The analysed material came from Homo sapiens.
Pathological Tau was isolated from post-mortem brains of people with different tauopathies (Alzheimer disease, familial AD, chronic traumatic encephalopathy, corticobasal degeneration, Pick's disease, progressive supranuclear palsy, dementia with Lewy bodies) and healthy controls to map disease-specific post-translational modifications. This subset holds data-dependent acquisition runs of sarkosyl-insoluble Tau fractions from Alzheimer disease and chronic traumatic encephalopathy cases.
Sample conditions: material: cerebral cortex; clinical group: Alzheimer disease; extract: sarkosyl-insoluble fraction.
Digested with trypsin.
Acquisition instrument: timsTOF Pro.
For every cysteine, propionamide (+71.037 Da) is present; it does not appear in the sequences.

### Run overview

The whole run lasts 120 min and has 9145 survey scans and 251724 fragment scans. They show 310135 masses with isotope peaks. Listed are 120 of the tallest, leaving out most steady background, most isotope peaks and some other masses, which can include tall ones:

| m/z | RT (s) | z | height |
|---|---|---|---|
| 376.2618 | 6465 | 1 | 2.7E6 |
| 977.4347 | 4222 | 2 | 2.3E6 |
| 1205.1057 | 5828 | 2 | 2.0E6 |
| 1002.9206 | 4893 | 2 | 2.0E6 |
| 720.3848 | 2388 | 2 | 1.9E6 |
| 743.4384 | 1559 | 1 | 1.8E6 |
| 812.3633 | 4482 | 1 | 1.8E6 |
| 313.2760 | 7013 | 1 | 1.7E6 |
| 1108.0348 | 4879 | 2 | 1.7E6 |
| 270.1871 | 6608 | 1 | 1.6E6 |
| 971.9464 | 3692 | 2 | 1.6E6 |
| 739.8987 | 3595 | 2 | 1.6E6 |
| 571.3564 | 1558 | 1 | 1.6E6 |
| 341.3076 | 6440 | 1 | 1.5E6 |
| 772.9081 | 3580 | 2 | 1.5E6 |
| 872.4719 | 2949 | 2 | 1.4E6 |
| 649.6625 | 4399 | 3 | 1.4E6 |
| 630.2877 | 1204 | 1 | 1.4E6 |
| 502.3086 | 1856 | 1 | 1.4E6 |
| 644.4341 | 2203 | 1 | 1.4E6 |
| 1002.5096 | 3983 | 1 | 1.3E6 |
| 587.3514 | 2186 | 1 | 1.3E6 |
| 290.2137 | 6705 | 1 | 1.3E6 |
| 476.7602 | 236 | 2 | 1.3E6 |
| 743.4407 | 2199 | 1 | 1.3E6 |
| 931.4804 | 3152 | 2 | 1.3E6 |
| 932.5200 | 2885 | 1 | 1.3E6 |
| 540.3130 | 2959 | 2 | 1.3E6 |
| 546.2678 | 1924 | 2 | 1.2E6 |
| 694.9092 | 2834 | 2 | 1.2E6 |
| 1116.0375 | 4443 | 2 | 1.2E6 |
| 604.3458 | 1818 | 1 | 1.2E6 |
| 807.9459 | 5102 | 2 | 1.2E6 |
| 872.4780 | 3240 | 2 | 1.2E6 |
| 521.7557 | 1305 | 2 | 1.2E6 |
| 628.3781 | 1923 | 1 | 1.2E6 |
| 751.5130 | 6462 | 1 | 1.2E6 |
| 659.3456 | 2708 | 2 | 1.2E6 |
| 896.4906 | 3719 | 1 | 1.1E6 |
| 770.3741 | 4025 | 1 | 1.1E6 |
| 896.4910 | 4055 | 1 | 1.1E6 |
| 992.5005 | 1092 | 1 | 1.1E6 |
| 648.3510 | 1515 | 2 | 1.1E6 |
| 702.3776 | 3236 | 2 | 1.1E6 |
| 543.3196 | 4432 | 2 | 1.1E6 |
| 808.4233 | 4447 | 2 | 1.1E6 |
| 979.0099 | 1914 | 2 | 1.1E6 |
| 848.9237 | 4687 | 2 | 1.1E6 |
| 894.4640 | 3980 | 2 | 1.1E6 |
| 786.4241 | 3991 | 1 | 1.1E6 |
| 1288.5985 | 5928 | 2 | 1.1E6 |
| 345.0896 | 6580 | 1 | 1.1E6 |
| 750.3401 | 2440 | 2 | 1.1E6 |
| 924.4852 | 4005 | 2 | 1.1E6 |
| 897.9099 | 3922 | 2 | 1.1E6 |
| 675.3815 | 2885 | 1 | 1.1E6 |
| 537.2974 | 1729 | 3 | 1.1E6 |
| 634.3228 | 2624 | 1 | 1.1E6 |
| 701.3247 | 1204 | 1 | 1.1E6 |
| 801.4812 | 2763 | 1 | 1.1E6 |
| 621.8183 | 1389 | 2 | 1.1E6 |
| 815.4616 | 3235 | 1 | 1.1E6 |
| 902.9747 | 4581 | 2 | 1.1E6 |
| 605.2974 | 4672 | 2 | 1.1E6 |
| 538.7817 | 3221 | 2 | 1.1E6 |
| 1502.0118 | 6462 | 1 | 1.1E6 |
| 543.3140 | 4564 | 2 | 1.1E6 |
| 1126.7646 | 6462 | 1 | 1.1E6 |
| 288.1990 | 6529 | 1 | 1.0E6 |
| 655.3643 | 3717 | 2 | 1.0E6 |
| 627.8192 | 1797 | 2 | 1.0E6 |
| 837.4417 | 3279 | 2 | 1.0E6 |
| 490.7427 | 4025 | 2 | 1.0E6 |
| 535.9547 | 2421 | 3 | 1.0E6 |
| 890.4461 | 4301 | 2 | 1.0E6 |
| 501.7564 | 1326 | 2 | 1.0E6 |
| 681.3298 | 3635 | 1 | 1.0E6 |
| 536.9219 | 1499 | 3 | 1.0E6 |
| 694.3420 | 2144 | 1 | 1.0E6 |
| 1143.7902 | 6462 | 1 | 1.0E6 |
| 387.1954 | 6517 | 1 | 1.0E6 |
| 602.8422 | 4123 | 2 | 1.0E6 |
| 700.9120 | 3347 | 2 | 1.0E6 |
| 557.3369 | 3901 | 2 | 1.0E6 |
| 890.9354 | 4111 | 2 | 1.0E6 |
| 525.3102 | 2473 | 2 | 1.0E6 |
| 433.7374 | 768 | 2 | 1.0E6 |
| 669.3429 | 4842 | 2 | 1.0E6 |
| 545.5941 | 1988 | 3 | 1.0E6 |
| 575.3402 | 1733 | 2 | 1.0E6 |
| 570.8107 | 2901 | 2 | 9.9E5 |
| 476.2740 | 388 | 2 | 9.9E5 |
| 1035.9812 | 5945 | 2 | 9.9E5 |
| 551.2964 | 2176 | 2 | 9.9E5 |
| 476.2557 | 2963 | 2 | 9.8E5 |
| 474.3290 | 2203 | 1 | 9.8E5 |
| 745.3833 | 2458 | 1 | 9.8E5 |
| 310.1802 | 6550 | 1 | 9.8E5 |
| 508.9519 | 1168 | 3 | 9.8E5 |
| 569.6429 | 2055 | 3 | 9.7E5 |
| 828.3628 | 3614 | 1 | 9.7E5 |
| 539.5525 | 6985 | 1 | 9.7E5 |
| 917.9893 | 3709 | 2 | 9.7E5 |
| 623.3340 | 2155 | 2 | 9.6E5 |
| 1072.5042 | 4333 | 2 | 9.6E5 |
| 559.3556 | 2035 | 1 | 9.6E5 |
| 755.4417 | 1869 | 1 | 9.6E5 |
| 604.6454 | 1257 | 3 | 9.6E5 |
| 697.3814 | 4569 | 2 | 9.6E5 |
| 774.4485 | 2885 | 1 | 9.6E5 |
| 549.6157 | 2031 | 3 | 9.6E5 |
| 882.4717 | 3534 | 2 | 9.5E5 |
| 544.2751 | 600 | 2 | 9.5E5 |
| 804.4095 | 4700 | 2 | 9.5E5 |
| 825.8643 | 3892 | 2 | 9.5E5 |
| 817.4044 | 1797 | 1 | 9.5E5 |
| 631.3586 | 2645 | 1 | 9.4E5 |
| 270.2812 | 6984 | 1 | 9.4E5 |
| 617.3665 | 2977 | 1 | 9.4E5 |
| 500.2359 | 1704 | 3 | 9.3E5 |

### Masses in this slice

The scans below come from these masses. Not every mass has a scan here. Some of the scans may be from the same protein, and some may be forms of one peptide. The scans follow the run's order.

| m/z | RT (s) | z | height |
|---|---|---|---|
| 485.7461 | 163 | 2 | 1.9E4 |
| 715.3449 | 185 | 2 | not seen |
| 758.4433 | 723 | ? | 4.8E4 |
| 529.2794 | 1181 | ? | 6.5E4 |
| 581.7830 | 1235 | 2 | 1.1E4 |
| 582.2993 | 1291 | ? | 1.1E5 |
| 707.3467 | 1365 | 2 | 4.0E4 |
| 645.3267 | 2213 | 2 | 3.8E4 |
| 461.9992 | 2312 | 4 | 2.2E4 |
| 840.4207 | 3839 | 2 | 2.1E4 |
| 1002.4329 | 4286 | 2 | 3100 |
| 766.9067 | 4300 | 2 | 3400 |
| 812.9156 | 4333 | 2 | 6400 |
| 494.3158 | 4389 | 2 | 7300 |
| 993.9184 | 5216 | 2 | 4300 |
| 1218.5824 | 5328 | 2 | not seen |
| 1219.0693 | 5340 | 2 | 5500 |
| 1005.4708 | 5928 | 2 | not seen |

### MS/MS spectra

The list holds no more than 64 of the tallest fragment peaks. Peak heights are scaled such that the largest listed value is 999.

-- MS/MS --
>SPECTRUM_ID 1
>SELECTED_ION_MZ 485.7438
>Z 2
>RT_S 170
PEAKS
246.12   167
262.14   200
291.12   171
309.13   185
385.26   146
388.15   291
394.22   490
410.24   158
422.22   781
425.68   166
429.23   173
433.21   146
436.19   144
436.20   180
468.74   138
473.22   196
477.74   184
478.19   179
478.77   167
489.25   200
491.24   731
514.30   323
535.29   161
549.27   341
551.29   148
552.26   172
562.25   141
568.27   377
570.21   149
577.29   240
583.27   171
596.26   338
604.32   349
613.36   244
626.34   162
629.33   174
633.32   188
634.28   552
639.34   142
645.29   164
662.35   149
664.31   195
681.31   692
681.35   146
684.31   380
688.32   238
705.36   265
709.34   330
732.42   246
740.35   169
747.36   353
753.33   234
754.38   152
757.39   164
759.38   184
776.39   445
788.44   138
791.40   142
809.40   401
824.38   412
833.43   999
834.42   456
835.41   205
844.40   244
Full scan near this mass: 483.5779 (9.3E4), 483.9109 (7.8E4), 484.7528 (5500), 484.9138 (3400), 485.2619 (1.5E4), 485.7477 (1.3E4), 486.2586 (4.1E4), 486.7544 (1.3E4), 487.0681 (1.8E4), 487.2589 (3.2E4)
Hits: {"HGNLCLDK": 0.99}
Protein: UDP-N-acetylglucosamine--peptide N-acetylglucosaminyltransferase 110 kDa subunit (OGT, O15294)
Fragment matches: 262.14 y2, 291.12 b3-H2O, 309.13 b3, 422.22 b4, 549.27 y4, 568.27 a5, 596.26 b5, 662.35 y5, 681.35 a6, 709.34 b6, 759.38 y6-NH3, 776.39 y6, 824.38 b7, 833.43 y7

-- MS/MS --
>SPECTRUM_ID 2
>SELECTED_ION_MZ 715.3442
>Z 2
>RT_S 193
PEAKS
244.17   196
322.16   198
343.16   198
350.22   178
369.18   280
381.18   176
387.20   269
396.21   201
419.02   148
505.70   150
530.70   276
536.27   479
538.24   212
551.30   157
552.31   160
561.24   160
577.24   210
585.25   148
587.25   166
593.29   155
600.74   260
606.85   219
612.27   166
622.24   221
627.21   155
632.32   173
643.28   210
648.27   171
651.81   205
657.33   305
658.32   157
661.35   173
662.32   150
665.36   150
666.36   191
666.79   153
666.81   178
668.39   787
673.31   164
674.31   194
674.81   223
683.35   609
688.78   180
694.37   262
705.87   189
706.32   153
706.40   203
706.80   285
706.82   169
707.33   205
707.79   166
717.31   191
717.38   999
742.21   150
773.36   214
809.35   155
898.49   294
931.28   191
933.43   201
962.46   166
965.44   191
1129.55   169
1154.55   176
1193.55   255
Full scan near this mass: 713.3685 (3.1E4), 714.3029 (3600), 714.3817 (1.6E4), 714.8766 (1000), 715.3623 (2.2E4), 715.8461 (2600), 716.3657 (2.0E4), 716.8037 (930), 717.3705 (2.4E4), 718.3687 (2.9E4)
Hits: {"HVINSAAAQM[Oxidation]EDK": 0.90}
Protein: Maestro heat-like repeat-containing protein family member 1 (MROH1, Q8NDA8)
Fragment matches: 350.22 b3, 551.30 b5, 648.27 y5-H2O, 673.31 y6-CH4SO, 706.32 p-H2O²⁺, 706.82 p-NH3²⁺, 1129.55 y11-CH4SO, 1193.55 y11

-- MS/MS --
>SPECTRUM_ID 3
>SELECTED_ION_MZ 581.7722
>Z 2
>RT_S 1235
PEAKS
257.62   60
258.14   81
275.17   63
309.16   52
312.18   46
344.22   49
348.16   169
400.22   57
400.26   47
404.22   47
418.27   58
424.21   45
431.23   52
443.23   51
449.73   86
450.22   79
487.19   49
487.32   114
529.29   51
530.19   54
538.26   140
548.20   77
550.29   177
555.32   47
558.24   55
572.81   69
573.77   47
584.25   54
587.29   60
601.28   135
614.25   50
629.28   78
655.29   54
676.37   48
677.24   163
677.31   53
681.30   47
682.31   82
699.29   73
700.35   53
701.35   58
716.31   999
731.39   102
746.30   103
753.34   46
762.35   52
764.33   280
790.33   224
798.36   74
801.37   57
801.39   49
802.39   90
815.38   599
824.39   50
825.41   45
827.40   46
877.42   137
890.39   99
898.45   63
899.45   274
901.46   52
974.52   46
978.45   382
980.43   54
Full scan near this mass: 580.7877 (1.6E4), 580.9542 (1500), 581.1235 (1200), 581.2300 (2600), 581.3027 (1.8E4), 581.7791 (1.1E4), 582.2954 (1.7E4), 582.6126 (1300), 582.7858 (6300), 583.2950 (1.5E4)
Hits: {"SPYVSADMHR": 0.99}
Protein: COP9 signalosome complex subunit 1 (GPS1, Q13098)
Fragment matches: 258.14 int VSA, 312.18 y2, 348.16 b3, 443.23 y3, 538.26 y9²⁺, 558.24 y4, 587.29 b6-H2O, 629.28 y5, 699.29 y6-NH3, 716.31 y6, 798.36 y7-NH3, 815.38 y7, 978.45 y8

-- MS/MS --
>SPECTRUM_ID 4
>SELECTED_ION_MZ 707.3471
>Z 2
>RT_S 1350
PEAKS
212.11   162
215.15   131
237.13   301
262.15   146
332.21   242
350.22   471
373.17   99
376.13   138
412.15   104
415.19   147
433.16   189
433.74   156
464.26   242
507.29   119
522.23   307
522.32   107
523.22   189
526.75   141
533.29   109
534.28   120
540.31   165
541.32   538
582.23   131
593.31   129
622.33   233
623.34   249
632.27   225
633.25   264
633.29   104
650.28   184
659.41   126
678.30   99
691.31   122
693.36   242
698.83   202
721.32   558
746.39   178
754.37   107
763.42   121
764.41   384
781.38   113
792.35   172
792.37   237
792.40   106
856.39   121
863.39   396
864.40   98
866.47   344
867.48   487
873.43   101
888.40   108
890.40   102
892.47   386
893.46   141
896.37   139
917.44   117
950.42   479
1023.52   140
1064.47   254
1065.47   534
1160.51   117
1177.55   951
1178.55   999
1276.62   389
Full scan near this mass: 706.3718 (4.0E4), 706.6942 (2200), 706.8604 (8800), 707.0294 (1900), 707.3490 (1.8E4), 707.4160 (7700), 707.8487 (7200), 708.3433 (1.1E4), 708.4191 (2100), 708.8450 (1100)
Hits: {"HVINSAAAQMEDK": 0.99}
Protein: Maestro heat-like repeat-containing protein family member 1 (MROH1, Q8NDA8)
Fragment matches: 237.13 b2, 332.21 b3-H2O, 350.22 b3, 373.17 y3-H2O, 464.26 b4, 522.23 y4, 533.29 b5-H2O, 622.33 b6, 632.27 y5-H2O, 633.25 y5-NH3, 650.28 y5, 693.36 b7, 698.83 p-NH3²⁺, 721.32 y6, 746.39 b8-H2O, 764.41 b8, 792.35 y7, 863.39 y8, 892.47 b9, 950.42 y9, 1023.52 b10, 1064.47 y10, 1160.51 y11-NH3, 1177.55 y11, 1178.55 y11 iso1, 1276.62 y12

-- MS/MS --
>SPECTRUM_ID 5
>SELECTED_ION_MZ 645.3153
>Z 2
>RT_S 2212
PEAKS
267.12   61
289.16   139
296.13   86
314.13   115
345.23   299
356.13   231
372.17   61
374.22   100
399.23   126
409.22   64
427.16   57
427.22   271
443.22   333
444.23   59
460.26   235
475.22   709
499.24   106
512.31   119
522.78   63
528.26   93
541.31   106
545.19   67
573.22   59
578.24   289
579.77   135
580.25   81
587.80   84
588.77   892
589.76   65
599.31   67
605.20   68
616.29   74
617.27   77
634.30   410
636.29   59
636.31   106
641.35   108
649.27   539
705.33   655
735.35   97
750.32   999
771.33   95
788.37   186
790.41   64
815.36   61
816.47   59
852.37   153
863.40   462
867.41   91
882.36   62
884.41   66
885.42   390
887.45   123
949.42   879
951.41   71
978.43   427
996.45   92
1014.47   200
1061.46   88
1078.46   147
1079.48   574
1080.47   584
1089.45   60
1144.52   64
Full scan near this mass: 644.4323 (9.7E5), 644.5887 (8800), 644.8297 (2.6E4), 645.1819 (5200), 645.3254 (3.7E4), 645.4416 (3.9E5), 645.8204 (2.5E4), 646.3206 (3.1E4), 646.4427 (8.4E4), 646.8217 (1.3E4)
Hits: {"LPTDLTACDNR": 0.99}
Protein: NudC domain-containing protein 1 (NUDCD1, Q96RS6)
Fragment matches: 289.16 y2, 296.13 int PTD-H2O, 314.13 int PTD, 409.22 b4-H2O, 427.22 b4, 578.24 y4, 579.77 y10-H2O²⁺, 580.25 y10-NH3²⁺, 588.77 y10²⁺, 636.31 p-H2O²⁺, 641.35 b6, 649.27 y5, 750.32 y6, 863.40 y7, 978.43 y8, 1061.46 y9-H2O, 1079.48 y9, 1080.47 y9 iso1
Likely co-fragmented peptide: VIEPM[Oxidation]ACDGLR (2+, m/z 645.81): 345.23 y3, 634.30 y5, 705.33 y6, 852.37 y7, 949.42 y8

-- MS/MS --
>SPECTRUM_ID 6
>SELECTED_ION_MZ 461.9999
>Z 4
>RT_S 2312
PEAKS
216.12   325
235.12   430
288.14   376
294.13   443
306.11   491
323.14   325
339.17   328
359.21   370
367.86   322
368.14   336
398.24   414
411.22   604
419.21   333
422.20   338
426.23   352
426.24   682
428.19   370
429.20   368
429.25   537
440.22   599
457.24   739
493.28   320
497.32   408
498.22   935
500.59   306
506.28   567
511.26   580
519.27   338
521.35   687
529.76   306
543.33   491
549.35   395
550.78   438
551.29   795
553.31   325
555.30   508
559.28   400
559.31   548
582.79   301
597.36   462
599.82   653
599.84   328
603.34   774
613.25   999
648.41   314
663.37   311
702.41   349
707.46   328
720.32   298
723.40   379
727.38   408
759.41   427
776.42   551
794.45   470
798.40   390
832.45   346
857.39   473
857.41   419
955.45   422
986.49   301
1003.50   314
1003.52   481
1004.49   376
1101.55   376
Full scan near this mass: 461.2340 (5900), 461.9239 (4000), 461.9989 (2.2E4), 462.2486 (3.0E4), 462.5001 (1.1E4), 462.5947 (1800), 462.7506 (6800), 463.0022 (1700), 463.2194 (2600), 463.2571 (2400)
Hits: none found

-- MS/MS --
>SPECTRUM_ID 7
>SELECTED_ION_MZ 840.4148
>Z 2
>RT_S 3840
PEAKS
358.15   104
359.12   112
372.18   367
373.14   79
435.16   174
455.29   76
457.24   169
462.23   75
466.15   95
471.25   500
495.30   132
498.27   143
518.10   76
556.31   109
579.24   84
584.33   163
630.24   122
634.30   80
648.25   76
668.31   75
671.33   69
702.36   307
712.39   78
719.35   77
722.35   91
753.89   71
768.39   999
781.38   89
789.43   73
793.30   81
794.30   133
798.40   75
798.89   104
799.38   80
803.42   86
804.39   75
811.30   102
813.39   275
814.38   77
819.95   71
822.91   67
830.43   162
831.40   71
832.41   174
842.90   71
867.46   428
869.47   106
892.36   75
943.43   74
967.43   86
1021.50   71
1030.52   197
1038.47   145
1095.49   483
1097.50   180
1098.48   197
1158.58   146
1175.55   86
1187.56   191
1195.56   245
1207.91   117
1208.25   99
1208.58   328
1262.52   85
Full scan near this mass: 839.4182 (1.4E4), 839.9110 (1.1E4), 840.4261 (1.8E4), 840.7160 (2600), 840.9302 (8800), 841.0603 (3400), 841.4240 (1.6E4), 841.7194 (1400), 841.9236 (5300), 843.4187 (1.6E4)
Hits: {"IEEVIGAGEFGEVCR selected as M+1": 0.99}
Protein: Ephrin type-B receptor 3 (EPHB3, P54753) (or a close relative)
Fragment matches: 372.18 b3, 471.25 b4, 584.33 b5, 634.30 y5, 712.39 b7, 781.38 y6, 831.40 p-NH3²⁺, 967.43 y8, 1038.47 y9, 1095.49 y10, 1208.58 y11

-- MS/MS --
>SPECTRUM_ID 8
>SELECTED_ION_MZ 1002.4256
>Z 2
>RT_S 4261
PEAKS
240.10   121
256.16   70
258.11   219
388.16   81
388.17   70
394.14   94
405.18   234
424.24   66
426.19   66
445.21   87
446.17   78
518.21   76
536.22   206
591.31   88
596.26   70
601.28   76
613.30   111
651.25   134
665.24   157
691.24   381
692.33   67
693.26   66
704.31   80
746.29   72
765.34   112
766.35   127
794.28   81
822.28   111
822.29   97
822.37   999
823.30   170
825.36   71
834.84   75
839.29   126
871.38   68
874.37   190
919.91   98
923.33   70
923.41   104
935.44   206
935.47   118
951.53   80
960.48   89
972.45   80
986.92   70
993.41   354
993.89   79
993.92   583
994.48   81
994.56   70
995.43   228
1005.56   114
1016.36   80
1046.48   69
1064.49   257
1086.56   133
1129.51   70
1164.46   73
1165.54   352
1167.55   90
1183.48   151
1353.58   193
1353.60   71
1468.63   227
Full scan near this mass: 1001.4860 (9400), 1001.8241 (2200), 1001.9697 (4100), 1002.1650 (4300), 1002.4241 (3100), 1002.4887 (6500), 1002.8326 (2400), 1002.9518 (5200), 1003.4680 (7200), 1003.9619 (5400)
Hits: {"QEFMDGMTELGCDSIEK": 0.99}
Protein: DCN1-like protein 1 (DCUN1D1, Q96GG9)
Fragment matches: 240.10 b2-H2O, 258.11 b2, 388.16 b3-NH3, 405.18 b3, 518.21 b4-H2O, 536.22 b4, 591.31 y5, 651.25 b5, 691.24 b6-NH3, 765.34 y6, 822.28 b7-NH3, 822.37 y7, 839.29 b7, 923.33 b8-NH3, 935.44 y8, 993.41 p-H2O²⁺, 993.92 p-NH3²⁺, 1046.48 y9-H2O, 1064.49 y9, 1164.46 b10-H2O, 1165.54 y10, 1353.60 y12, 1468.63 y13

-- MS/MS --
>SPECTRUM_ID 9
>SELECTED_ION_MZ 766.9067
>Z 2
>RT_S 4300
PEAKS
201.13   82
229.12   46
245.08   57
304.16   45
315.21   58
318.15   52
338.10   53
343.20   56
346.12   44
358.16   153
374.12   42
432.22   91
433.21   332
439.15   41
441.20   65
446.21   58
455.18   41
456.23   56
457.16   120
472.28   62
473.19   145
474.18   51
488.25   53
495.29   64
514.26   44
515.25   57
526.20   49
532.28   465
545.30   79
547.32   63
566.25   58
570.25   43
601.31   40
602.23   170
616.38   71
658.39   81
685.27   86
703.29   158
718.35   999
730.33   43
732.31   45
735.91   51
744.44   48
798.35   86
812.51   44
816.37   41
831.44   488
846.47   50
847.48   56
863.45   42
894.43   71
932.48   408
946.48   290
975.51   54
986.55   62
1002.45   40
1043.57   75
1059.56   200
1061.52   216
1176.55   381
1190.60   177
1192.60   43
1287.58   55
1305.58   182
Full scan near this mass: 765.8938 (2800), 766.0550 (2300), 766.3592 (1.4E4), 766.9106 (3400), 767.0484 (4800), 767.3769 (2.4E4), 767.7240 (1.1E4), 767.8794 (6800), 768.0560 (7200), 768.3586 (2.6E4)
Hits: {"AATVMINCLLQER": 0.90}
Protein: Maestro heat-like repeat-containing protein family member 1 (MROH1, Q8NDA8)
Fragment matches: 304.16 y2, 343.20 b4, 432.22 y3, 456.23 b5-H2O, 545.30 y4, 658.39 y5, 946.48 y7, 1059.56 y8, 1190.60 y9
Likely co-fragmented peptide: DLEDETLWVEER (2+, m/z 767.36): 229.12 b2, 358.16 b3, 433.21 y3, 532.28 y4, 602.23 b5, 718.35 y5, 816.37 b7, 831.44 y6, 932.48 y7, 1002.45 b8, 1061.52 y8, 1176.55 y9

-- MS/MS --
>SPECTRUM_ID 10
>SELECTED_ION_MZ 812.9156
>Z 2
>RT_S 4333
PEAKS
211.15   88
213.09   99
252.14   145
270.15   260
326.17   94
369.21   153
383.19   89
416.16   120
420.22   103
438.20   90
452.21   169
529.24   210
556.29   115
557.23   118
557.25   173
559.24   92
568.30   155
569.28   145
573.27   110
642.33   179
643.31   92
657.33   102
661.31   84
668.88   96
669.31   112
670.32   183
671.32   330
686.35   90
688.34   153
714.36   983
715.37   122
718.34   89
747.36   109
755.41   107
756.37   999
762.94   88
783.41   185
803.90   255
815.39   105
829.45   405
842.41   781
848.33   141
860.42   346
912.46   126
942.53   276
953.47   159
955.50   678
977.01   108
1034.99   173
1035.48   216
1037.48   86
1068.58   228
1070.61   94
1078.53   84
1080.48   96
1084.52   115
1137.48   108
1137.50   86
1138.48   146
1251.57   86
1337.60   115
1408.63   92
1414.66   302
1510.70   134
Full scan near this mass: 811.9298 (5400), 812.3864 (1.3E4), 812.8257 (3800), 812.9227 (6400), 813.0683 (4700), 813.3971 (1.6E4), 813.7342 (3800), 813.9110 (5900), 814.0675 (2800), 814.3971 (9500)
Hits: {"LPDGCLLQGTFYAR": 0.99}
Protein: UBX domain-containing protein 6 (UBXN6, Q9BZV1)
Fragment matches: 211.15 b2, 213.09 int PD, 326.17 b3, 383.19 b4, 529.24 a5, 556.29 y4, 557.23 b5, 657.33 y5, 670.32 b6, 714.36 y6, 747.36 y13-H2O²⁺, 755.41 a7, 756.37 y13²⁺, 783.41 b7, 803.90 p-H2O²⁺, 842.41 y7, 955.50 y8, 1068.58 y9, 1414.66 y12

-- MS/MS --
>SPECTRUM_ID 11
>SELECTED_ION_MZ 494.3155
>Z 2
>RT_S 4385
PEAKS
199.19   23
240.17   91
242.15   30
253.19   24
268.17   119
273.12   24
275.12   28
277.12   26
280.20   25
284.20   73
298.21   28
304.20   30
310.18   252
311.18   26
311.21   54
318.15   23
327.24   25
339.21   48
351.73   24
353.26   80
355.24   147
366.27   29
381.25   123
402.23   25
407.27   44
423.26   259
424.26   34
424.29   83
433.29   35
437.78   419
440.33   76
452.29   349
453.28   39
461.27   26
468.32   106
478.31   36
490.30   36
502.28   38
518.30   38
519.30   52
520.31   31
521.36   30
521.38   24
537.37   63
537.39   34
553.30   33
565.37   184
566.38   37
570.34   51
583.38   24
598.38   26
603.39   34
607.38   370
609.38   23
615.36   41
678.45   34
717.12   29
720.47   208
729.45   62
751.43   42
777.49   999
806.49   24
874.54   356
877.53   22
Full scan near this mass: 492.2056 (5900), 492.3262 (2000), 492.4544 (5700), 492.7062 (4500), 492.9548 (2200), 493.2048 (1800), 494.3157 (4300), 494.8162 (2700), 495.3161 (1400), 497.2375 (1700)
Hits: {"LPGILALYK": 0.99}
Protein: Maestro heat-like repeat-containing protein family member 1 (MROH1, Q8NDA8)
Fragment matches: 240.17 a3, 268.17 b3, 284.20 int GIL, 310.18 y2, 353.26 a4, 355.24 int GILA, 381.25 b4, 423.26 y3, 437.78 y8²⁺, 452.29 int PGILA, 565.37 b6, 607.38 y5, 678.45 b7, 720.47 y6, 777.49 y7, 874.54 y8

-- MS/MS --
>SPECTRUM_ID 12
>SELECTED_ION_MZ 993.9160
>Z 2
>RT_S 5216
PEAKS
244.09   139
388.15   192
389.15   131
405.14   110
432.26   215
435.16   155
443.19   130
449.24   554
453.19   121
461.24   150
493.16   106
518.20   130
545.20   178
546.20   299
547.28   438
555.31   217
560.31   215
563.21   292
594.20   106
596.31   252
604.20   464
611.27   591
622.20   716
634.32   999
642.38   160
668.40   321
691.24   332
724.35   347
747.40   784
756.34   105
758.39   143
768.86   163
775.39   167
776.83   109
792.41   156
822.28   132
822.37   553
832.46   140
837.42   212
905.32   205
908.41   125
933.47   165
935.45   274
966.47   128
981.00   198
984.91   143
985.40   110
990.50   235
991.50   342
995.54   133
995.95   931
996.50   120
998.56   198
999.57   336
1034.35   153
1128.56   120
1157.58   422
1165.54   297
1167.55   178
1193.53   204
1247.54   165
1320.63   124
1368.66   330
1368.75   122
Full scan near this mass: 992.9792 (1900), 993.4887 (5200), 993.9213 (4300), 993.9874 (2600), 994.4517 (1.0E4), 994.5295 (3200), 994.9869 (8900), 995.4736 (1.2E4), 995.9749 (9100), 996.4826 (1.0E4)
Compared with scan 8, the neutral mass is about 17.02 Da lighter. The peaks in common include scan 8's y7, y8 and y10. Shifted by that mass: that scan's b3 to 388.15, b7 to 822.28.
Hits: {"[Gln->pyro-Glu]-QEFMDGMTELGCDSIEK": 0.90}
Protein: DCN1-like protein 1 (DCUN1D1, Q96GG9)
Fragment matches: 388.15 b3, 691.24 b6, 822.28 b7, 822.37 y7, 905.32 b8-H2O, 935.45 y8, 984.91 p-H2O²⁺, 985.40 p-NH3²⁺, 1034.35 b9-H2O, 1165.54 y10
Likely co-fragmented peptide: AIAELGIYPAVDPLDSTSR (2+, m/z 994.52): 555.31 b6, 668.40 b7, 775.39 y7, 1157.58 y11

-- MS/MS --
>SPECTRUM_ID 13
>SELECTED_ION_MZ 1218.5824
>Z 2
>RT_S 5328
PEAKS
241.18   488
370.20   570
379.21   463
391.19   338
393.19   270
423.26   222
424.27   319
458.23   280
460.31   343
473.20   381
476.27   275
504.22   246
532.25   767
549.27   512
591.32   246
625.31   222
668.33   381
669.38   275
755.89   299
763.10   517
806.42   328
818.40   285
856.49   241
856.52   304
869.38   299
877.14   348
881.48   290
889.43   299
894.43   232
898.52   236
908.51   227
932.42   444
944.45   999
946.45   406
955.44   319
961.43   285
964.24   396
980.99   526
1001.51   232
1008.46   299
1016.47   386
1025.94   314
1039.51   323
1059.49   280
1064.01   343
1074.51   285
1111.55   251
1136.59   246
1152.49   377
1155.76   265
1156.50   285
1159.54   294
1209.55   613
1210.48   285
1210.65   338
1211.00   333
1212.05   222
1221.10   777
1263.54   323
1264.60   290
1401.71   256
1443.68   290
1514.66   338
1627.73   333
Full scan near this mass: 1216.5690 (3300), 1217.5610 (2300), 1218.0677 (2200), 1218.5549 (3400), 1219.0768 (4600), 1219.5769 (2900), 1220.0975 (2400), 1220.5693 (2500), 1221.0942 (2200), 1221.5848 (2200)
Hits: {"SQYGLPEDAIVYCNFNQLYK": 0.60}
Protein: UDP-N-acetylglucosamine--peptide N-acetylglucosaminyltransferase 110 kDa subunit (OGT, O15294), if the peptide is right
Fragment matches: 423.26 y3, 532.25 b5-NH3, 549.27 b5, 944.45 y15²⁺, 961.43 b9, 1074.51 b10

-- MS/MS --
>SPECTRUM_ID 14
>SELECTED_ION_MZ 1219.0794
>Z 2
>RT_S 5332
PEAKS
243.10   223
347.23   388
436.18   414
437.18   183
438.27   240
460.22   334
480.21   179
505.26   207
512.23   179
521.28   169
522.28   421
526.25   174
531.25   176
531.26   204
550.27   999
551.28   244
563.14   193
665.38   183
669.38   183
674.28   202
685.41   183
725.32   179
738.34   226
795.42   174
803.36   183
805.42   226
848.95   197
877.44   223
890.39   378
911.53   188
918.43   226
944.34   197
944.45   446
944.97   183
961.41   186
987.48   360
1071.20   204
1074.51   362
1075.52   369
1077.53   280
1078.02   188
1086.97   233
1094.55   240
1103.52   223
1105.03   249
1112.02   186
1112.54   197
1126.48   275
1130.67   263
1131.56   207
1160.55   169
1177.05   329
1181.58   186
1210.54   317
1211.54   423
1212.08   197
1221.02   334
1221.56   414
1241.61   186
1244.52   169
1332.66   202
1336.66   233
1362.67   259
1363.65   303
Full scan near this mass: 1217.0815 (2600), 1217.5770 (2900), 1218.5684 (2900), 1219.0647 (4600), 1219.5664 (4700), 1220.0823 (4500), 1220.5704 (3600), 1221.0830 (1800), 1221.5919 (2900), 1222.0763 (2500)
Hits: none found

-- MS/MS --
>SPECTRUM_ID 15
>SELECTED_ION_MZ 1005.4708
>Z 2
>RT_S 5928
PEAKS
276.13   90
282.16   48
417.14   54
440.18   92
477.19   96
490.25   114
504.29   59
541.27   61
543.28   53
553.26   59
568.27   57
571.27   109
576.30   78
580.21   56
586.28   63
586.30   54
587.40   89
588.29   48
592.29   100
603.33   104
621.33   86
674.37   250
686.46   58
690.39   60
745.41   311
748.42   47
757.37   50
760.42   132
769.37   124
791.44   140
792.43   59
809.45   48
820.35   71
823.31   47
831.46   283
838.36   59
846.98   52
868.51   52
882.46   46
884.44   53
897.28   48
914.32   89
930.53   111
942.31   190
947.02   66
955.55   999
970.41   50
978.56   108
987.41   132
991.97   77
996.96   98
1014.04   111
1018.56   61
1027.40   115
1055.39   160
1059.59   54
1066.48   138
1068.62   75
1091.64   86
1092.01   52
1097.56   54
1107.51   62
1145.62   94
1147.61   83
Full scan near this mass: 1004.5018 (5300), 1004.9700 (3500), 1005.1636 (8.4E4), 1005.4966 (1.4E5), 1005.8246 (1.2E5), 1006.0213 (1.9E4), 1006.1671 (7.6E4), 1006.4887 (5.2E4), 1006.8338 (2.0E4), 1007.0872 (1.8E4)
Hits: {"ENVDIWSVGCIMGEMVR selected as M+1": 0.60}
Protein: Mitogen-activated protein kinase 10 (MAPK10, P53779), if the peptide is right
Fragment matches: 440.18 b4-H2O, 543.28 a5, 553.26 b5-H2O, 571.27 b5, 1066.48 y9

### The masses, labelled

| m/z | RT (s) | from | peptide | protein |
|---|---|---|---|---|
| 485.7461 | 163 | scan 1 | HGNLCLDK | OGT |
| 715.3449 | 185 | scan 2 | HVINSAAAQM[Oxidation]EDK | MROH1 |
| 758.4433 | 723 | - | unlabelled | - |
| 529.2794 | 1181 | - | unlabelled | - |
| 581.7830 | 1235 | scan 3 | SPYVSADMHR | GPS1 |
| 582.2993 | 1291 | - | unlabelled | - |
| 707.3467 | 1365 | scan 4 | HVINSAAAQMEDK | MROH1 |
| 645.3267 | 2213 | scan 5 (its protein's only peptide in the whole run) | LPTDLTACDNR | NUDCD1 (rests on one peptide) |
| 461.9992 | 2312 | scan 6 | unlabelled | - |
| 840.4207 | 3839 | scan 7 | IEEVIGAGEFGEVCR selected as M+1 | EPHB3 (or a close relative) |
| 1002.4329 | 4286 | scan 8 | QEFMDGMTELGCDSIEK | DCUN1D1 |
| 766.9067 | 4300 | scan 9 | AATVMINCLLQER | MROH1 |
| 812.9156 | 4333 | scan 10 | LPDGCLLQGTFYAR | UBXN6 |
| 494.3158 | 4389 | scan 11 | LPGILALYK | MROH1 |
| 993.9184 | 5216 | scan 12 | [Gln->pyro-Glu]-QEFMDGMTELGCDSIEK | DCUN1D1 |
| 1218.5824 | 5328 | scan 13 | SQYGLPEDAIVYCNFNQLYK (uncertain) | OGT, if the peptide is right |
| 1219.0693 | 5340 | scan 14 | unlabelled | - |
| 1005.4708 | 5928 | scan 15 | ENVDIWSVGCIMGEMVR selected as M+1 (uncertain) | MAPK10, if the peptide is right |

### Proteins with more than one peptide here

- Scans 2, 4, 9 and 11: 3 peptides of Maestro heat-like repeat-containing protein family member 1 (MROH1, Q8NDA8). These scans cover residues 267-275, 375-387 and 1072-1084 of its 1641 residues.